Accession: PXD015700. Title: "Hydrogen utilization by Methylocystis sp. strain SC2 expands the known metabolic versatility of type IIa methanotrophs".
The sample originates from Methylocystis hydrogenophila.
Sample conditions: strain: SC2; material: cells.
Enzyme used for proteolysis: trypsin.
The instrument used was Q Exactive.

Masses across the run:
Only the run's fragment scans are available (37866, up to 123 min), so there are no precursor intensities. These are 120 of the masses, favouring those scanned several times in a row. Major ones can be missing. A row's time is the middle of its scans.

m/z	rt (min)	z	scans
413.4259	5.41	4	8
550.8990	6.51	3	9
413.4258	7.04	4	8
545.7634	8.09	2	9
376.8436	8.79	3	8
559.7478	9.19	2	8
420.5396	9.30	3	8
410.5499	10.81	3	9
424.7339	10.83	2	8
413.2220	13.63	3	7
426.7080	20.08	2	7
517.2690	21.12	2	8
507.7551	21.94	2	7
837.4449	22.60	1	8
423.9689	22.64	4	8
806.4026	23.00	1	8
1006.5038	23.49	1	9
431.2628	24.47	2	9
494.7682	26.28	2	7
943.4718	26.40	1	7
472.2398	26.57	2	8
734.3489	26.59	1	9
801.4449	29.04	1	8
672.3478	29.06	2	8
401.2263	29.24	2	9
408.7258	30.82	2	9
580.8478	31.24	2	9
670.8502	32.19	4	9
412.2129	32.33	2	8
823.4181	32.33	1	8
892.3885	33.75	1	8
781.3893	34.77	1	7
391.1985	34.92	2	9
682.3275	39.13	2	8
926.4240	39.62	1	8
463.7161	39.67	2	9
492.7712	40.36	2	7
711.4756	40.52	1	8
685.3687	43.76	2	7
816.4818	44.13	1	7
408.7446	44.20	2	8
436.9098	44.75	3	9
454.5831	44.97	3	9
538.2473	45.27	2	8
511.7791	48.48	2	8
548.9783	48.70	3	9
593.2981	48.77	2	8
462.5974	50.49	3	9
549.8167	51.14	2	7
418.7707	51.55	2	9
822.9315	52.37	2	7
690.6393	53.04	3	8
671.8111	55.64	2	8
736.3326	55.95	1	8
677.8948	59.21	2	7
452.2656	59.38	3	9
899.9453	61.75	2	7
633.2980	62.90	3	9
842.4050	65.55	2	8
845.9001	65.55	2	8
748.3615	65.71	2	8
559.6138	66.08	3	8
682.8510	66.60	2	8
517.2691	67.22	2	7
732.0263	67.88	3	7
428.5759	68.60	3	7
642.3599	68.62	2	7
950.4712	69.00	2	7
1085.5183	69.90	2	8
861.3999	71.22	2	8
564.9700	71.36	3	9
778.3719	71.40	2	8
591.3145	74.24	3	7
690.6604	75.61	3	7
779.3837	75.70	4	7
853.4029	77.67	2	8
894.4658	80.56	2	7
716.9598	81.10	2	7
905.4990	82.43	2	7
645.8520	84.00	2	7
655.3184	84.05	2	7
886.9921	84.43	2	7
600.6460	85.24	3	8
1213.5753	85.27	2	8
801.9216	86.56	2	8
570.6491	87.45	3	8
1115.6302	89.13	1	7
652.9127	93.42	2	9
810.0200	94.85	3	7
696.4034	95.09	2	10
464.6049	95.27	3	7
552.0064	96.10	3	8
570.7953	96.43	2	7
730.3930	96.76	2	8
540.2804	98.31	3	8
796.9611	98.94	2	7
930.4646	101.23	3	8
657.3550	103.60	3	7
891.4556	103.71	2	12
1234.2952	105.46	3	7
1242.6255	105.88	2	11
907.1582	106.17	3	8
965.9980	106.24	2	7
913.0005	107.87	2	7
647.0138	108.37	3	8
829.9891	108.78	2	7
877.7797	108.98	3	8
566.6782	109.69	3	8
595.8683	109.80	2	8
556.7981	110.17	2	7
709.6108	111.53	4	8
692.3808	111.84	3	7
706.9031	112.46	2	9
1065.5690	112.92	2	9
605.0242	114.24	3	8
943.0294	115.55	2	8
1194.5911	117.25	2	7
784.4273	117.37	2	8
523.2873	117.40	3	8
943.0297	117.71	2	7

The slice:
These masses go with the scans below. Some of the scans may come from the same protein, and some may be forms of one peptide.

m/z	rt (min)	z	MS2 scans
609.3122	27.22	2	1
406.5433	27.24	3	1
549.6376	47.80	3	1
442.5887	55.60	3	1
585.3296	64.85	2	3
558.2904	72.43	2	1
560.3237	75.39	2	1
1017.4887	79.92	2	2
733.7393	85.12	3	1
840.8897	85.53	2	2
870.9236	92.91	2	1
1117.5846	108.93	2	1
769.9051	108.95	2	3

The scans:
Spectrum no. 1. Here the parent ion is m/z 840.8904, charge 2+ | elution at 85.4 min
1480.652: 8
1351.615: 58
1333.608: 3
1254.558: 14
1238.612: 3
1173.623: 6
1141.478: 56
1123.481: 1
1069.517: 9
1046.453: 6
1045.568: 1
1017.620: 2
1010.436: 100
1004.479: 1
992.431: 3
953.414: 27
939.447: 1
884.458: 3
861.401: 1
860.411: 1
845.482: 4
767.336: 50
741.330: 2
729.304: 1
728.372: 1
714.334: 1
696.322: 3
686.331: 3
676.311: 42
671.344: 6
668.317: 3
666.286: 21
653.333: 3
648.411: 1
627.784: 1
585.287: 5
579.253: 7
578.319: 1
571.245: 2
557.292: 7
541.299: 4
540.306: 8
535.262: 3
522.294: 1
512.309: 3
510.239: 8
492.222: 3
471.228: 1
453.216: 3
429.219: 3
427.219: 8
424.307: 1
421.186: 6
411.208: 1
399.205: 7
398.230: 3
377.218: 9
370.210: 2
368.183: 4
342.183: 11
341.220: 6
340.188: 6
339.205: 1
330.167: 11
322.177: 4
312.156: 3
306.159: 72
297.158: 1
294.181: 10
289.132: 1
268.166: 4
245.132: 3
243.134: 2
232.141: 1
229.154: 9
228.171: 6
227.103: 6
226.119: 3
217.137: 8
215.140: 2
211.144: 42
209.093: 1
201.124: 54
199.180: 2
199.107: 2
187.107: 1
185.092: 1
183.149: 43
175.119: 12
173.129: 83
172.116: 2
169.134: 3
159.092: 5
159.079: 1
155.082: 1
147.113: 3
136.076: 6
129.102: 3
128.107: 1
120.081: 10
Top hit: not identified

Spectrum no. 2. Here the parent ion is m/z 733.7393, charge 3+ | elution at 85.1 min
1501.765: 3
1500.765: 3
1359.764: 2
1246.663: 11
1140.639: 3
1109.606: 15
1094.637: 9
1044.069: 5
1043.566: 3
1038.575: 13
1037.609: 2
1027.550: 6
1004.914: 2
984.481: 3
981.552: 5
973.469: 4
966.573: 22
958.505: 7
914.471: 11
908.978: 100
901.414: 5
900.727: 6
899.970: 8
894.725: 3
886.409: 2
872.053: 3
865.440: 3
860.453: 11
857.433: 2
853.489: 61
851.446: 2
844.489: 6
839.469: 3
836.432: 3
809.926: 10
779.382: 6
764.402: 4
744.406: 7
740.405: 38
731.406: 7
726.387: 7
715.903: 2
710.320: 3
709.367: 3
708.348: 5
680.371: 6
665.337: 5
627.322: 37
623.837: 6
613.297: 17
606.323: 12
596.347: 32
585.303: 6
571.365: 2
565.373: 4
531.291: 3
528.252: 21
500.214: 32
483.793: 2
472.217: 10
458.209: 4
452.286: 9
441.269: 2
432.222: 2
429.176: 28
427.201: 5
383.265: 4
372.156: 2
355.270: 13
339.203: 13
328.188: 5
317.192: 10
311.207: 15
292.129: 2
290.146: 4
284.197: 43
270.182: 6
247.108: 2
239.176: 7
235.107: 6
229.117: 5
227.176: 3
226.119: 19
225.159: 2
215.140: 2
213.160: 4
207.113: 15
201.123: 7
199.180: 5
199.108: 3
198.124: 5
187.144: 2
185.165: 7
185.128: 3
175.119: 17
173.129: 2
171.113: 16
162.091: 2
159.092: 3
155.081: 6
Top hit: IGLVPTMGALHAGHLSLVDAAR
P(correct): 99%
Competing matches: none
Marked peaks:
m/z 175.12: y1
m/z 317.19: y3
m/z 432.22: y4
m/z 531.29: y5
m/z 731.41: y7
m/z 844.49: y8
m/z 981.55: y9
m/z 1038.58: y10
m/z 1109.61: y11
m/z 1246.66: y12
m/z 623.84: y12 2+
m/z 1359.76: y13
m/z 680.37: y13 2+
m/z 715.90: y14 2+
m/z 744.41: y15 2+
m/z 809.93: y16 2+
m/z 860.45: y17 2+
m/z 908.98: y18 2+
m/z 958.51: y19 2+
m/z 1043.57: y21 2+
m/z 171.11: b2
m/z 284.20: b3
m/z 383.27: b4
m/z 851.45: y17-H2O 2+
m/z 899.97: y18-H2O 2+
m/z 355.27: a4
m/z 270.18: int. GLV
m/z 328.19: int. LVD
m/z 458.21: int. PTMGA
m/z 1044.07: y21 2+ isotope

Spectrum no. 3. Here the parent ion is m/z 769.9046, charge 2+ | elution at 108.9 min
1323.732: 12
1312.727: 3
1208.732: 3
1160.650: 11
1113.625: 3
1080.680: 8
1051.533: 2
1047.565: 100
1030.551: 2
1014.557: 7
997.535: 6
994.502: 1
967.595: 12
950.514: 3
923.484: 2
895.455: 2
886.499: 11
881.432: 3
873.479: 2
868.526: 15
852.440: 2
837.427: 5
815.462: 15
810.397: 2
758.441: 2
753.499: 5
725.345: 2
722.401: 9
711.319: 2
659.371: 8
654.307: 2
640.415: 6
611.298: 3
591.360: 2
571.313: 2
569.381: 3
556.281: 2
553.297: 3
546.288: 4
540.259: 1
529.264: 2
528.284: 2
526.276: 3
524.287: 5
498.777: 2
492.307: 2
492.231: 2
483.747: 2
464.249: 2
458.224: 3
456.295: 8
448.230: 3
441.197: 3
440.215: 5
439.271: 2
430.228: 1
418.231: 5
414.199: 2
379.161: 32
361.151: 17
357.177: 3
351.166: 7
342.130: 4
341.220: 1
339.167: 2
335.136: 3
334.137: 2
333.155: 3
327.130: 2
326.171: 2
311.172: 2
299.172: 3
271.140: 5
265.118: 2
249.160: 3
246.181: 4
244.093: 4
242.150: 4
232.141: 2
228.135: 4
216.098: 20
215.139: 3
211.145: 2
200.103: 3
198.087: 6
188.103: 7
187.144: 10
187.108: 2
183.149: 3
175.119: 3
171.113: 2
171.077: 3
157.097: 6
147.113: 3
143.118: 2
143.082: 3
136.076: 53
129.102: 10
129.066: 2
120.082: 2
Top hit: NTYIPLDMVFIGR
P(correct): 99%
Competing matches: none
Marked peaks:
m/z 175.12: y1
m/z 232.14: y2
m/z 591.36: y5
m/z 722.40: y6
m/z 837.43: y7
m/z 950.51: y8
m/z 1047.57: y9
m/z 524.29: y9 2+
m/z 1160.65: y10
m/z 216.10: b2
m/z 379.16: b3
m/z 198.09: b2-H2O
m/z 361.15: b3-H2O
m/z 188.10: a2
m/z 351.17: a3
m/z 143.12: int. IG-CO
m/z 171.11: int. IG
m/z 183.15: int. IP-CO
m/z 211.15: int. IP
m/z 265.12: int. TY
m/z 326.17: int. PLD
m/z 556.28: int. PLDMV
m/z 120.08: Imm-F
m/z 136.08: Imm-Y

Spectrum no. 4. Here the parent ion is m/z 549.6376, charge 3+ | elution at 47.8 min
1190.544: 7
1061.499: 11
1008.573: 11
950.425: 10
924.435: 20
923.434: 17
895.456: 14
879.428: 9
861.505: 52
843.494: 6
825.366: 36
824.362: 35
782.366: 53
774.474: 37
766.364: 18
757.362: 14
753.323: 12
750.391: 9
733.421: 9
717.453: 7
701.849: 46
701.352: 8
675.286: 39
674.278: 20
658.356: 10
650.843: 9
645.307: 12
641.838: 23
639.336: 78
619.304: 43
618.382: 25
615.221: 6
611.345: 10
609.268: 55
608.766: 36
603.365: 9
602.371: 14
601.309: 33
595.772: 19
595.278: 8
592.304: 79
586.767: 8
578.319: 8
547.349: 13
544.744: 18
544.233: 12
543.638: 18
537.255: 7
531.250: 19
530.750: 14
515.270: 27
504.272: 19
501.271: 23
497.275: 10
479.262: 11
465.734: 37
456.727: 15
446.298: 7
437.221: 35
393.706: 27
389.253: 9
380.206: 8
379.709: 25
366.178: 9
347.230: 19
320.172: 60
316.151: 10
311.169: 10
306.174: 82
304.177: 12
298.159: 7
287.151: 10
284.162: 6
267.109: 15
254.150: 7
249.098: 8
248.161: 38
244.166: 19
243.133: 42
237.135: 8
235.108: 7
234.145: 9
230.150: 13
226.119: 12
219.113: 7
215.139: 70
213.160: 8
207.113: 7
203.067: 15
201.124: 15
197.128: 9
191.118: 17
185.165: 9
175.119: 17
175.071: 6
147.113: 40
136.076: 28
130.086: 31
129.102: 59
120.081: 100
Top hit: FRPTHFSGVATVVTK
P(correct): 99%
Competing matches: none
Marked peaks:
m/z 147.11: y1
m/z 248.16: y2
m/z 347.23: y3
m/z 446.30: y4
m/z 547.35: y5
m/z 618.38: y6
m/z 717.45: y7
m/z 774.47: y8
m/z 861.51: y9
m/z 1008.57: y10
m/z 304.18: b2
m/z 639.34: b5
m/z 320.17: b5 2+
m/z 393.71: b6 2+
m/z 437.22: b7 2+
m/z 465.73: b8 2+
m/z 515.27: b9 2+
m/z 601.31: b11 2+
m/z 650.84: b12 2+
m/z 129.10: y1-H2O
m/z 130.09: y1-NH3
m/z 230.15: y2-H2O
m/z 215.14: y4-NH3 2+
m/z 843.49: y9-H2O
m/z 287.15: b2-NH3
m/z 311.17: b5-H2O 2+
m/z 456.73: b8-H2O 2+
m/z 592.30: b11-H2O 2+
m/z 641.84: b12-H2O 2+
m/z 611.35: a5
m/z 543.64: prec-H2O 3+
m/z 201.12: int. TV
m/z 207.11: int. FS-CO
m/z 235.11: int. FS
m/z 120.08: Imm-F
Likely co-fragmented peptide: LELVEHVASETDSSK, 3+, precursor 548.61. Ions: y2 234.15, b2 243.13, y5 537.26, y7 753.32, y8 824.36, y9 923.43

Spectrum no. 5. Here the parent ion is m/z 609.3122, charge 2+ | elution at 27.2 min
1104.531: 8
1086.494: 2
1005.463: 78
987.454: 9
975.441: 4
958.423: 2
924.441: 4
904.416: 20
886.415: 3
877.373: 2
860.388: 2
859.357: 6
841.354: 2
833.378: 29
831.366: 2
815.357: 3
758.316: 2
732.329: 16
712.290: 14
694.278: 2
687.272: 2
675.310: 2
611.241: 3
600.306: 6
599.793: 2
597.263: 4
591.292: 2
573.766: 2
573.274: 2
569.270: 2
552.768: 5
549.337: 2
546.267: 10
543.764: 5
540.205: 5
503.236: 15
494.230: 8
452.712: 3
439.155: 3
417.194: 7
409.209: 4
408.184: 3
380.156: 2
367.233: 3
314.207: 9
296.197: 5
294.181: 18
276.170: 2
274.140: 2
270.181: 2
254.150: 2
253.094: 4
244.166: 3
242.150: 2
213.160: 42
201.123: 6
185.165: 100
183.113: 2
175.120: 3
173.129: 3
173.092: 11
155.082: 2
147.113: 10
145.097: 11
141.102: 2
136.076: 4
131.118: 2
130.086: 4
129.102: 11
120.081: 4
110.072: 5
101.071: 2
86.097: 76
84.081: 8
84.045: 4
Top hit: IVTATGEHDFK
P(correct): 99%
Competing matches: none
Marked peaks:
m/z 147.11: y1
m/z 294.18: y2
m/z 409.21: y3
m/z 546.27: y4
m/z 675.31: y5
m/z 732.33: y6
m/z 833.38: y7
m/z 417.19: y7 2+
m/z 904.42: y8
m/z 452.71: y8 2+
m/z 1005.46: y9
m/z 503.24: y9 2+
m/z 1104.53: y10
m/z 552.77: y10 2+
m/z 213.16: b2
m/z 314.21: b3
m/z 924.44: b9
m/z 129.10: y1-H2O
m/z 130.09: y1-NH3
m/z 276.17: y2-H2O
m/z 408.18: y7-H2O 2+
m/z 987.45: y9-H2O
m/z 494.23: y9-H2O 2+
m/z 543.76: y10-H2O 2+
m/z 296.20: b3-H2O
m/z 367.23: b4-H2O
m/z 185.17: a2
m/z 600.31: prec-H2O 2+
m/z 145.10: int. TA-CO
m/z 155.08: int. TA-H2O
m/z 173.09: int. TA
m/z 173.13: int. VT-CO
m/z 183.11: int. VT-H2O
m/z 201.12: int. VT
m/z 253.09: int. HD
m/z 274.14: int. TAT
m/z 439.16: int. GEHD
m/z 84.05: Imm-E-H2O
m/z 84.08: Imm-K-NH3
m/z 86.10: Imm-L/I
m/z 110.07: Imm-H
m/z 120.08: Imm-F

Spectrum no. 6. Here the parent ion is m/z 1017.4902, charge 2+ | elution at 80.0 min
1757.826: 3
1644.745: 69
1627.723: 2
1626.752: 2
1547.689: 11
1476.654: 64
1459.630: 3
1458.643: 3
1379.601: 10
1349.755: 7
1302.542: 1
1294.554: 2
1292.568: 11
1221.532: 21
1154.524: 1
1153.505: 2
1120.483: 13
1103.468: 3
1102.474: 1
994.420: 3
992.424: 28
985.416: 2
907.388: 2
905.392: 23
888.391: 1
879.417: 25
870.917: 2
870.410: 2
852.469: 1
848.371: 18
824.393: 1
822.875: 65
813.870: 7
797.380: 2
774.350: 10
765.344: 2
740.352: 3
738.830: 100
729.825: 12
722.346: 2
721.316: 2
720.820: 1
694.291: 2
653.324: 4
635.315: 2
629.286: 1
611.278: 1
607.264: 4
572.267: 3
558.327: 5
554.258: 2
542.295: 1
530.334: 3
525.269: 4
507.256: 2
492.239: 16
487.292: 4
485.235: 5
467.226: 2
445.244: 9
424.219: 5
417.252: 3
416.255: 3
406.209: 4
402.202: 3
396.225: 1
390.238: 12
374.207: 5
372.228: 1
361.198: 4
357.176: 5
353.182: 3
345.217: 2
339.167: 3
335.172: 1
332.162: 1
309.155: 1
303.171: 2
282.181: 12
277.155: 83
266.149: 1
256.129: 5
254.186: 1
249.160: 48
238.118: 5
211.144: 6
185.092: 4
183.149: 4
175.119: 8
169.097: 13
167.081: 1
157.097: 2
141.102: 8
Top hit: IYLPAPSATQSGPGSDMWR
P(correct): 99%
Competing matches: none
Marked peaks:
m/z 175.12: y1
m/z 361.20: y2
m/z 492.24: y3
m/z 607.26: y4
m/z 694.29: y5
m/z 848.37: y7
m/z 905.39: y8
m/z 992.42: y9
m/z 1120.48: y10
m/z 1221.53: y11
m/z 1292.57: y12
m/z 1379.60: y13
m/z 1476.65: y14
m/z 738.83: y14 2+
m/z 1547.69: y15
m/z 774.35: y15 2+
m/z 1644.75: y16
m/z 822.88: y16 2+
m/z 1757.83: y17
m/z 879.42: y17 2+
m/z 277.16: b2
m/z 390.24: b3
m/z 487.29: b4
m/z 558.33: b5
m/z 1102.47: y10-H2O
m/z 1458.64: y14-H2O
m/z 1459.63: y14-NH3
m/z 729.83: y14-H2O 2+
m/z 765.34: y15-H2O 2+
m/z 1627.72: y16-NH3
m/z 813.87: y16-H2O 2+
m/z 870.41: y17-H2O 2+
m/z 372.23: b3-H2O
m/z 249.16: a2
m/z 530.33: a5
m/z 141.10: int. PA-CO
m/z 157.10: int. PS-CO
m/z 167.08: int. PS-H2O
m/z 169.10: int. PA
m/z 183.15: int. LP-CO
m/z 185.09: int. PS
m/z 211.14: int. LP
m/z 238.12: int. APS-H2O
m/z 256.13: int. APS
m/z 266.15: int. PAP
m/z 282.18: int. LPA
m/z 353.18: int. PAPS
m/z 357.18: int. PSAT
m/z 374.21: int. YLP
m/z 424.22: int. PAPSA
m/z 445.24: int. YLPA
m/z 485.24: int. PSATQ
m/z 525.27: int. PAPSAT
m/z 572.27: int. PSATQS
m/z 870.92: y17-H2O 2+ isotope

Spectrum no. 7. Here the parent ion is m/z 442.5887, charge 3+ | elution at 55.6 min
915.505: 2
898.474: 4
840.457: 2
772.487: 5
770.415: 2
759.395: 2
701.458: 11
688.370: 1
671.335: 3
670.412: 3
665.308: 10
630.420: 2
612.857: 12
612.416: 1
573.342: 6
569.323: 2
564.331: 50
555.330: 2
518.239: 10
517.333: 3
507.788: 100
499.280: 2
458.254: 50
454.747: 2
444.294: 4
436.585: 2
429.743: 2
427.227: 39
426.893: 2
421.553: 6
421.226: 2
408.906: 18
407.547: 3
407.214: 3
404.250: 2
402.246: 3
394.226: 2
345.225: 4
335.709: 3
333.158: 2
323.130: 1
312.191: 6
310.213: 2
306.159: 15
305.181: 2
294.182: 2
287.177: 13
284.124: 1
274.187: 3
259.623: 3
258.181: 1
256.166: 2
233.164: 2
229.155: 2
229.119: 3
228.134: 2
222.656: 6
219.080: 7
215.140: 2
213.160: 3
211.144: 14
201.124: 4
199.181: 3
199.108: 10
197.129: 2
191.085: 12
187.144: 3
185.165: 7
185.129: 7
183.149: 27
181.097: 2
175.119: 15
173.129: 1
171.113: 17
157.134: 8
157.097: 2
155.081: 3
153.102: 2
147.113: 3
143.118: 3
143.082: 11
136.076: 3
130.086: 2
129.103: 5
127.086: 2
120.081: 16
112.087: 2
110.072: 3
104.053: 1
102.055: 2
Top hit: TPIVGAVDELRR
P(correct): 99%
Competing matches: none
Marked peaks:
m/z 175.12: y1
m/z 222.66: y3 2+
m/z 573.34: y4
m/z 287.18: y4 2+
m/z 688.37: y5
m/z 394.23: y6 2+
m/z 429.74: y7 2+
m/z 915.51: y8
m/z 458.25: y8 2+
m/z 507.79: y9 2+
m/z 564.33: y10 2+
m/z 612.86: y11 2+
m/z 408.91: y11 3+
m/z 199.11: b2
m/z 312.19: b3
m/z 770.42: y6-NH3
m/z 421.23: y7-NH3 2+
m/z 898.47: y8-NH3
m/z 499.28: y9-NH3 2+
m/z 181.10: b2-H2O
m/z 294.18: b3-H2O
m/z 171.11: a2
m/z 436.59: prec-H2O 3+
m/z 129.10: int. VG-CO
m/z 157.10: int. VG
m/z 183.15: int. PI-CO
m/z 185.17: int. IV-CO
m/z 211.14: int. PI
m/z 213.16: int. IV
m/z 228.13: int. VGA
m/z 310.21: int. PIV
m/z 102.06: Imm-E
m/z 112.09: Imm-R-NH3

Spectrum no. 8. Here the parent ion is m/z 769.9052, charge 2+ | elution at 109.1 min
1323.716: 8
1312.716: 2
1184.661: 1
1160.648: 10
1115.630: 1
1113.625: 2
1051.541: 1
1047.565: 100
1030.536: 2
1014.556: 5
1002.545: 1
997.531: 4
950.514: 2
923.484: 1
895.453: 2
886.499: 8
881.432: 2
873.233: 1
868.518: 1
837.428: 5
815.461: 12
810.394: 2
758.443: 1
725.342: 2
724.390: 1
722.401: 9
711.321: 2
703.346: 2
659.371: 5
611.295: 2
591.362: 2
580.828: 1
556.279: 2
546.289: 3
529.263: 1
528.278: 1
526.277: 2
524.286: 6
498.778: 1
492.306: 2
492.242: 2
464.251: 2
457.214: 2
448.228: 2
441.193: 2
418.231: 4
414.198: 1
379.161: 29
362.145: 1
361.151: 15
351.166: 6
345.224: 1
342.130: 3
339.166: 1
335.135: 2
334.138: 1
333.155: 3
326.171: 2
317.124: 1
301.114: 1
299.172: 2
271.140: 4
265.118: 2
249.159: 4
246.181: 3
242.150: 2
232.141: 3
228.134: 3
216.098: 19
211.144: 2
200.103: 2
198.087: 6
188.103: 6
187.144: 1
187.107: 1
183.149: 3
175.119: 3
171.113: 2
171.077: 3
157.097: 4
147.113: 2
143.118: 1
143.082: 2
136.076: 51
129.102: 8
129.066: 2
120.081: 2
Same precursor as scan 3 and at about the same time. Shared peaks include that scan's y2, y5, y6, y7, y8, y9, y9 2+ and y10.
Top hit: NTYIPLDMVFIGR
P(correct): 99%
Competing matches: none
Marked peaks:
m/z 175.12: y1
m/z 232.14: y2
m/z 345.22: y3
m/z 591.36: y5
m/z 722.40: y6
m/z 837.43: y7
m/z 950.51: y8
m/z 1047.57: y9
m/z 524.29: y9 2+
m/z 1160.65: y10
m/z 580.83: y10 2+
m/z 1323.72: y11
m/z 216.10: b2
m/z 379.16: b3
m/z 492.24: b4
m/z 1030.54: y9-NH3
m/z 198.09: b2-H2O
m/z 361.15: b3-H2O
m/z 188.10: a2
m/z 351.17: a3
m/z 464.25: a4
m/z 143.12: int. IG-CO
m/z 171.11: int. IG
m/z 183.15: int. IP-CO
m/z 211.14: int. IP
m/z 265.12: int. TY
m/z 326.17: int. PLD
m/z 457.21: int. PLDM
m/z 556.28: int. PLDMV
m/z 703.35: int. PLDMVF
m/z 120.08: Imm-F
m/z 136.08: Imm-Y

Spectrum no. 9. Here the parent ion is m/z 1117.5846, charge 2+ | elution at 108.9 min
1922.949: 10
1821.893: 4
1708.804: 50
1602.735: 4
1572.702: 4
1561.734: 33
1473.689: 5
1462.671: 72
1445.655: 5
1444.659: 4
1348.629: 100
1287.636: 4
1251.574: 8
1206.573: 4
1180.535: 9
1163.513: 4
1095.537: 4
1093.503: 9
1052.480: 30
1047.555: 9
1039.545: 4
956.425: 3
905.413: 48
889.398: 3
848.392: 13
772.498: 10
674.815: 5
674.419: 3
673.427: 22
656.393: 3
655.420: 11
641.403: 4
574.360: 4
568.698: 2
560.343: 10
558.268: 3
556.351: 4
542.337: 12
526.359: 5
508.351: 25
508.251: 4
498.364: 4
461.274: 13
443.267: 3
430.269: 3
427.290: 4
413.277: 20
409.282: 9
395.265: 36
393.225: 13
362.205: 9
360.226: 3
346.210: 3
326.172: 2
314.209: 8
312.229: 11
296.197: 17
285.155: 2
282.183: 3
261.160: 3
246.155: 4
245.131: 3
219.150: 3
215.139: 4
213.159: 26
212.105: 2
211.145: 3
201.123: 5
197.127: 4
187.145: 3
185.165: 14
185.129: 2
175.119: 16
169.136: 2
Top hit: VIVTIFVNPAQFGPNEDFAR
P(correct): 98%
Competing matches: none
Marked peaks:
m/z 175.12: y1
m/z 246.16: y2
m/z 393.23: y3
m/z 508.25: y4
m/z 848.39: y7
m/z 905.41: y8
m/z 1052.48: y9
m/z 1180.54: y10
m/z 1251.57: y11
m/z 1348.63: y12
m/z 674.82: y12 2+
m/z 1462.67: y13
m/z 1561.73: y14
m/z 1708.80: y15
m/z 1821.89: y16
m/z 1922.95: y17
m/z 213.16: b2
m/z 312.23: b3
m/z 413.28: b4
m/z 526.36: b5
m/z 673.43: b6
m/z 772.50: b7
m/z 1163.51: y10-NH3
m/z 1444.66: y13-H2O
m/z 1445.66: y13-NH3
m/z 395.27: b4-H2O
m/z 508.35: b5-H2O
m/z 655.42: b6-H2O
m/z 185.17: a2
m/z 498.36: a5
m/z 187.15: int. TI-CO
m/z 197.13: int. TI-H2O
m/z 201.12: int. VT
m/z 212.11: int. NP
m/z 215.14: int. TI
m/z 261.16: int. IF
m/z 296.20: int. IVT-H2O
m/z 314.21: int. IVT
m/z 360.23: int. IFV
m/z 362.21: int. TIF
m/z 427.29: int. IVTI
m/z 461.27: int. VTIF

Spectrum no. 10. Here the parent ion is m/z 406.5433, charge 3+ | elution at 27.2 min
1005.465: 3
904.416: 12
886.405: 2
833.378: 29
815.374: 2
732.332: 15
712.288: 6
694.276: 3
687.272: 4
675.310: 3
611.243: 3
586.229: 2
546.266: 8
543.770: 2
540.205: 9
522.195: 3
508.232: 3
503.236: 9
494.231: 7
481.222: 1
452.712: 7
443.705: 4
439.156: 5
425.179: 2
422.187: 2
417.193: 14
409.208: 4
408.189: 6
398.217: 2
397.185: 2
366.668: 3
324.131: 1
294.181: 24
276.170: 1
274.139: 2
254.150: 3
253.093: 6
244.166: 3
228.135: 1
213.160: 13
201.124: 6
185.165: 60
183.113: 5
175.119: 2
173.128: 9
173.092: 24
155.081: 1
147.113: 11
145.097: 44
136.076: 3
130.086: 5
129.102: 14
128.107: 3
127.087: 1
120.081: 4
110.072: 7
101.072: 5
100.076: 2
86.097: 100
Same neutral mass as scan 5, in a different charge state and at about the same time. Shared peaks include that scan's y5, y6, y7, y7 2+, y8, y8 2+, y9 and y9 2+.
Top hit: IVTATGEHDFK
P(correct): 99%
Competing matches: none
Marked peaks:
m/z 147.11: y1
m/z 294.18: y2
m/z 409.21: y3
m/z 546.27: y4
m/z 675.31: y5
m/z 732.33: y6
m/z 366.67: y6 2+
m/z 833.38: y7
m/z 417.19: y7 2+
m/z 904.42: y8
m/z 452.71: y8 2+
m/z 1005.47: y9
m/z 503.24: y9 2+
m/z 213.16: b2
m/z 129.10: y1-H2O
m/z 130.09: y1-NH3
m/z 276.17: y2-H2O
m/z 815.37: y7-H2O
m/z 408.19: y7-H2O 2+
m/z 886.41: y8-H2O
m/z 443.71: y8-H2O 2+
m/z 494.23: y9-H2O 2+
m/z 543.77: y10-H2O 2+
m/z 185.17: a2
m/z 145.10: int. TA-CO
m/z 155.08: int. TA-H2O
m/z 173.09: int. TA
m/z 173.13: int. VT-CO
m/z 183.11: int. VT-H2O
m/z 201.12: int. VT
m/z 253.09: int. HD
m/z 274.14: int. TAT
m/z 324.13: int. GEH
m/z 425.18: int. TGEH
m/z 439.16: int. GEHD
m/z 86.10: Imm-L/I
m/z 110.07: Imm-H
m/z 120.08: Imm-F

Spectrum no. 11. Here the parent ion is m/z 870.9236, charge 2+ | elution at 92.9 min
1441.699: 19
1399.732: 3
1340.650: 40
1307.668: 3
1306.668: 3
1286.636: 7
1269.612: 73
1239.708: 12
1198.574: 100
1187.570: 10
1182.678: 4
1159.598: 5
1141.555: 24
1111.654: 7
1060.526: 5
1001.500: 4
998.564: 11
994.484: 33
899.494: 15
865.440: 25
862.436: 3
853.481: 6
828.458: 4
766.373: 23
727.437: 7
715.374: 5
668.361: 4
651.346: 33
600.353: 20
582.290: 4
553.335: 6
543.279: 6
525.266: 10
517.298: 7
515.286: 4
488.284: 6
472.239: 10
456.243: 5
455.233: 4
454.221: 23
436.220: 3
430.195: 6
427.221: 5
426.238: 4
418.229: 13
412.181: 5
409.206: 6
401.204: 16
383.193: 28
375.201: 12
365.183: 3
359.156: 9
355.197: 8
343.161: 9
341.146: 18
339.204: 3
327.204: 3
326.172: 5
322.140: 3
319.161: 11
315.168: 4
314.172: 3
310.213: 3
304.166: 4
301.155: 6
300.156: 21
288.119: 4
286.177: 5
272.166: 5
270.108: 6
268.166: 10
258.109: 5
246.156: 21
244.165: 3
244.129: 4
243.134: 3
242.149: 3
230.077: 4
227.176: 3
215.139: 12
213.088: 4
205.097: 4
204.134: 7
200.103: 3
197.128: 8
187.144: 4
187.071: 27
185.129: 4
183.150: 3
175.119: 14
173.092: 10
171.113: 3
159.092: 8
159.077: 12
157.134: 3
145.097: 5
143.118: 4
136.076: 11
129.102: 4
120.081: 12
Top hit: DALTAAGFEVDYLEAR
P(correct): 99%
Competing matches: none
Marked peaks:
m/z 175.12: y1
m/z 246.16: y2
m/z 375.20: y3
m/z 488.28: y4
m/z 651.35: y5
m/z 766.37: y6
m/z 865.44: y7
m/z 994.48: y8
m/z 1141.56: y9
m/z 1198.57: y10
m/z 1269.61: y11
m/z 1340.65: y12
m/z 1441.70: y13
m/z 187.07: b2
m/z 300.16: b3
m/z 401.20: b4
m/z 472.24: b5
m/z 543.28: b6
m/z 383.19: b4-H2O
m/z 525.27: b6-H2O
m/z 582.29: b7-H2O
m/z 159.08: a2
m/z 515.29: a6
m/z 145.10: int. TA-CO
m/z 157.13: int. AL-CO
m/z 173.09: int. TA
m/z 185.13: int. AL
m/z 187.14: int. LT-CO
m/z 197.13: int. LT-H2O
m/z 200.10: int. AAG
m/z 205.10: int. GF
m/z 215.14: int. LT
m/z 243.13: int. LE
m/z 244.13: int. TAA
m/z 268.17: int. ALT-H2O
m/z 286.18: int. ALT
m/z 314.17: int. LEA
m/z 120.08: Imm-F
m/z 136.08: Imm-Y

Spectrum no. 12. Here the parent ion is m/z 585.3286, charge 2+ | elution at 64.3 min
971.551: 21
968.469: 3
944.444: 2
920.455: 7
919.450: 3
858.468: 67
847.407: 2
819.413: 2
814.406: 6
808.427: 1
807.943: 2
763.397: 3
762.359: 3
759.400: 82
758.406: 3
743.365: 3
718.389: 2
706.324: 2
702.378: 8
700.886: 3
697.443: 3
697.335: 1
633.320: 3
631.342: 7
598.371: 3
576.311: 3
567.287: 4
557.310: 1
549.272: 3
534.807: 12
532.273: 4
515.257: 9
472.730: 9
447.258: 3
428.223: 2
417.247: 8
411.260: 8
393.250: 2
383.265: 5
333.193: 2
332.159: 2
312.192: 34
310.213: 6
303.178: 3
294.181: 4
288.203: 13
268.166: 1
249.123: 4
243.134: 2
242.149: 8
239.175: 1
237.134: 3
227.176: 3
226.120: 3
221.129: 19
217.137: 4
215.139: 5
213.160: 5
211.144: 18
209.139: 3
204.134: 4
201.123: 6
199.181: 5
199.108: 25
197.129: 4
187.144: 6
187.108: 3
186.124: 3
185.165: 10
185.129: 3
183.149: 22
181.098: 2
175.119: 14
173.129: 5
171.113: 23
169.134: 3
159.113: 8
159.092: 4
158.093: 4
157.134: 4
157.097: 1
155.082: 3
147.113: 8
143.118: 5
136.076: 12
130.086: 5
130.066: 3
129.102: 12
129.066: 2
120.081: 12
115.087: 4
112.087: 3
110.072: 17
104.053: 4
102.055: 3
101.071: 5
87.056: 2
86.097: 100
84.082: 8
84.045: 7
Against scan 7, this peptide measures about 156.10 Da lighter. Shared peaks include that scan's b2, b3 and y1. Moved by the same mass, divided by the ion's charge: scan 7's y4 to 417.25 (y3 here), y5 to 532.27 (y4 here), y8 to 759.40 (y7 here), y11 2+ to 534.81 (y10 2+ here).
Top hit: TPIVGAVDELR
P(correct): 99%
Competing matches: none
Marked peaks:
m/z 175.12: y1
m/z 288.20: y2
m/z 417.25: y3
m/z 532.27: y4
m/z 631.34: y5
m/z 702.38: y6
m/z 759.40: y7
m/z 858.47: y8
m/z 971.55: y9
m/z 534.81: y10 2+
m/z 199.11: b2
m/z 312.19: b3
m/z 411.26: b4
m/z 158.09: y1-NH3
m/z 181.10: b2-H2O
m/z 294.18: b3-H2O
m/z 393.25: b4-H2O
m/z 171.11: a2
m/z 383.27: a4
m/z 101.07: int. GA-CO
m/z 129.07: int. GA
m/z 129.10: int. VG-CO
m/z 157.10: int. VG
m/z 183.15: int. PI-CO
m/z 185.17: int. IV-CO
m/z 211.14: int. PI
m/z 213.16: int. IV
m/z 215.14: int. EL-CO
m/z 243.13: int. EL
m/z 310.21: int. PIV
m/z 84.05: Imm-E-H2O
m/z 86.10: Imm-L/I
m/z 102.06: Imm-E
m/z 112.09: Imm-R-NH3

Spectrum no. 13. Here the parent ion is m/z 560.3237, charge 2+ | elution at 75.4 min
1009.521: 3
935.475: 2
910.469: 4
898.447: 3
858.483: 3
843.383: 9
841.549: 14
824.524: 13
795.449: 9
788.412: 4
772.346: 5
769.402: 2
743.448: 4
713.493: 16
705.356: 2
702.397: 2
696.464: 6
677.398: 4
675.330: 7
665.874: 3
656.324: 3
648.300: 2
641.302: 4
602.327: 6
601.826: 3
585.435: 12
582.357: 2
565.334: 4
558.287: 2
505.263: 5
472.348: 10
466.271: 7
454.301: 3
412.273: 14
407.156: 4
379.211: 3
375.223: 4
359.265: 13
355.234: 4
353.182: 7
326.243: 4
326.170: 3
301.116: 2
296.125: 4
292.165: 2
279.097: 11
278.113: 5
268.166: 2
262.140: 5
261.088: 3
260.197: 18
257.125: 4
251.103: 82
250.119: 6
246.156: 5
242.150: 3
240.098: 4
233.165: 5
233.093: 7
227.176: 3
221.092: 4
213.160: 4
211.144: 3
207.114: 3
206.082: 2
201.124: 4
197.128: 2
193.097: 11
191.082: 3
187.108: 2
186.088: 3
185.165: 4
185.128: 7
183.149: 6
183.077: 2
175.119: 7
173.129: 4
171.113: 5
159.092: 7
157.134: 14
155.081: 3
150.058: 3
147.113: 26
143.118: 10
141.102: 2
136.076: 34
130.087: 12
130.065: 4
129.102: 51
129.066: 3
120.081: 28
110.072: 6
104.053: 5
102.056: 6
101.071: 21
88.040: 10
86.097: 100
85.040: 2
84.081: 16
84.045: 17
Top hit: DYQQLLVIK
P(correct): 99%
Competing matches: none
Marked peaks:
m/z 147.11: y1
m/z 260.20: y2
m/z 359.27: y3
m/z 472.35: y4
m/z 585.44: y5
m/z 713.49: y6
m/z 841.55: y7
m/z 279.10: b2
m/z 407.16: b3
m/z 648.30: b5
m/z 129.10: y1-H2O
m/z 130.09: y1-NH3
m/z 696.46: y6-NH3
m/z 824.52: y7-NH3
m/z 261.09: b2-H2O
m/z 88.04: a1
m/z 251.10: a2
m/z 185.17: int. LV-CO
m/z 213.16: int. LV
m/z 227.18: int. LL
m/z 242.15: int. QL
m/z 257.13: int. QQ
m/z 326.24: int. LLV
m/z 355.23: int. QLL
m/z 454.30: int. QLLV
m/z 84.05: Imm-Q-NH3
m/z 84.08: Imm-K-NH3
m/z 86.10: Imm-L/I
m/z 101.07: Imm-Q
m/z 136.08: Imm-Y
Likely co-fragmented peptide: IAYKPGLFLNADLDK, 3+, precursor 559.98. Ions: b2 185.13, y2 262.14, y3 375.22, y6 675.33, b7 743.45, y7 788.41

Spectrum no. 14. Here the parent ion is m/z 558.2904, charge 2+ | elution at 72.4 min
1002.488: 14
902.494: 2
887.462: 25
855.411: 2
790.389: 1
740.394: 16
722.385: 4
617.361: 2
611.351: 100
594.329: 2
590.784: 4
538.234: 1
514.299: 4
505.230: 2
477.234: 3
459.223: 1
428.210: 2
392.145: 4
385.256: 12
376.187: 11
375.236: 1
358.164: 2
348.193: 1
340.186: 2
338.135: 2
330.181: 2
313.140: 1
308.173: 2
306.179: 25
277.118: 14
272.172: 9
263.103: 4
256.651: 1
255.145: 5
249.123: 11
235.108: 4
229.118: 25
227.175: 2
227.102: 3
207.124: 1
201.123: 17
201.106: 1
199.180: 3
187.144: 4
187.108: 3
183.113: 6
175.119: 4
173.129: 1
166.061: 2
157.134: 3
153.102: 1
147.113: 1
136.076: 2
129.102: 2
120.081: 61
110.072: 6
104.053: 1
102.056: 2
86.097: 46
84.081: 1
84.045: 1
Top hit: LDFEPELPR
P(correct): 99%
Competing matches: none
Marked peaks:
m/z 175.12: y1
m/z 272.17: y2
m/z 385.26: y3
m/z 514.30: y4
m/z 611.35: y5
m/z 306.18: y5 2+
m/z 740.39: y6
m/z 887.46: y7
m/z 1002.49: y8
m/z 229.12: b2
m/z 376.19: b3
m/z 505.23: b4
m/z 255.15: y2-NH3
m/z 594.33: y5-NH3
m/z 722.39: y6-H2O
m/z 201.12: a2
m/z 348.19: a3
m/z 477.23: a4
m/z 227.10: int. EP
m/z 235.11: int. DF-CO
m/z 249.12: int. FE-CO
m/z 263.10: int. DF
m/z 277.12: int. FE
m/z 340.19: int. PEL
m/z 392.15: int. DFE
m/z 84.05: Imm-E-H2O
m/z 86.10: Imm-L/I
m/z 102.06: Imm-E
m/z 120.08: Imm-F

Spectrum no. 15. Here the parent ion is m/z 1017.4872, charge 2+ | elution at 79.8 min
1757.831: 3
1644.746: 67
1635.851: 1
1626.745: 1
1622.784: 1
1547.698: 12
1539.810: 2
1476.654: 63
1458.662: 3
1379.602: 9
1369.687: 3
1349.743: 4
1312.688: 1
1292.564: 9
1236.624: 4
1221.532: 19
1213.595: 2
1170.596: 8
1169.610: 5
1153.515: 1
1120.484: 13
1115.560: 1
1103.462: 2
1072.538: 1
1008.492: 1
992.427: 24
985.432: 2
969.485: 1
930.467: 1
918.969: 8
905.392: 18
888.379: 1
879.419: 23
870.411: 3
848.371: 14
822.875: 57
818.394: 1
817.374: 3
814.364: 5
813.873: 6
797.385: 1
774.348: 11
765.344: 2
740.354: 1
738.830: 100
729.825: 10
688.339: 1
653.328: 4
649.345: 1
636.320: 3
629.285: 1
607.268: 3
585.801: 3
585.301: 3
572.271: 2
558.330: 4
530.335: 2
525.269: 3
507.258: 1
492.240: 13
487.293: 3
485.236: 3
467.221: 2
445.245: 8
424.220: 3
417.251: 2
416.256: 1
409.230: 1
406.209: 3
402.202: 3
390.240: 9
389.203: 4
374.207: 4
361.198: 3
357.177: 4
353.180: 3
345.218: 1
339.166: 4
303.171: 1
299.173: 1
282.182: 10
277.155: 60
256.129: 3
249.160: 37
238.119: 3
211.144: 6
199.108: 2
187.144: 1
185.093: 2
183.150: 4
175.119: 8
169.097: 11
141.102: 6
The same precursor as scan 6 and at about the same time. Recurring here: scan 6's y14, y14 2+, y15, y15 2+, y16, y16 2+, y17 and y17 2+.
Top hit: IYLPAPSATQSGPGSDMWR
P(correct): 99%
Competing matches: none
Marked peaks:
m/z 175.12: y1
m/z 361.20: y2
m/z 492.24: y3
m/z 607.27: y4
m/z 848.37: y7
m/z 905.39: y8
m/z 992.43: y9
m/z 1120.48: y10
m/z 1221.53: y11
m/z 1292.56: y12
m/z 1379.60: y13
m/z 1476.65: y14
m/z 738.83: y14 2+
m/z 1547.70: y15
m/z 774.35: y15 2+
m/z 1644.75: y16
m/z 822.88: y16 2+
m/z 1757.83: y17
m/z 879.42: y17 2+
m/z 277.16: b2
m/z 390.24: b3
m/z 487.29: b4
m/z 558.33: b5
m/z 1103.46: y10-NH3
m/z 729.83: y14-H2O 2+
m/z 765.34: y15-H2O 2+
m/z 1626.75: y16-H2O
m/z 813.87: y16-H2O 2+
m/z 814.36: y16-NH3 2+
m/z 870.41: y17-H2O 2+
m/z 249.16: a2
m/z 530.34: a5
m/z 1008.49: prec-H2O 2+
m/z 141.10: int. PA-CO
m/z 169.10: int. PA
m/z 183.15: int. LP-CO
m/z 185.09: int. PS
m/z 211.14: int. LP
m/z 238.12: int. APS-H2O
m/z 256.13: int. APS
m/z 282.18: int. LPA
m/z 353.18: int. PAPS
m/z 357.18: int. PSAT
m/z 374.21: int. YLP
m/z 424.22: int. PAPSA
m/z 445.25: int. YLPA
m/z 485.24: int. PSATQ
m/z 525.27: int. PAPSAT
m/z 572.27: int. PSATQS

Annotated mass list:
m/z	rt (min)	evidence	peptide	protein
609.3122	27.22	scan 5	IVTATGEHDFK	DUF192 domain-containing protein (A0ABX6EMD3)
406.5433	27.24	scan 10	IVTATGEHDFK	DUF192 domain-containing protein (A0ABX6EMD3)
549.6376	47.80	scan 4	FRPTHFSGVATVVTK	panC
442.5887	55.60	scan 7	TPIVGAVDELRR	panC
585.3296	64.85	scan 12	TPIVGAVDELR	panC
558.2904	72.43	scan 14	LDFEPELPR	ETC complex I subunit (A0A3G8M3J5)
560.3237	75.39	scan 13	DYQQLLVIK	panC
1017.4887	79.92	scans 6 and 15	IYLPAPSATQSGPGSDMWR	ETC complex I subunit (A0A3G8M3J5)
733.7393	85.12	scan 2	IGLVPTMGALHAGHLSLVDAAR	panC
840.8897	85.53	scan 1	unassigned	-
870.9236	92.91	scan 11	DALTAAGFEVDYLEAR	panC
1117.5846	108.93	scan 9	VIVTIFVNPAQFGPNEDFAR	panC
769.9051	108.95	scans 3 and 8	NTYIPLDMVFIGR	DUF192 domain-containing protein (A0ABX6EMD3)

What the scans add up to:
- Scans 2, 4, 7, 9, 11, 12 and 13: 7 peptides of Pantothenate synthetase (panC, A0A3G8M841, Methylocystis rosea). These scans cover residues 5-16, 28-49, 55-74, 125-139, 155-163 and 233-248 of its 285 residues.
- Scans 3, 5, 8 and 10: 2 peptides of DUF192 domain-containing protein (F7D13_00815, A0ABX6EMD3, Methylocystis rosea). These scans cover residues 24-34 and 76-88 of its 142 residues.
- Scans 6, 14 and 15: 2 peptides of ETC complex I subunit (EHO51_07040, A0A3G8M3J5, Methylocystis rosea). These scans cover residues 5-32 of its 102 residues.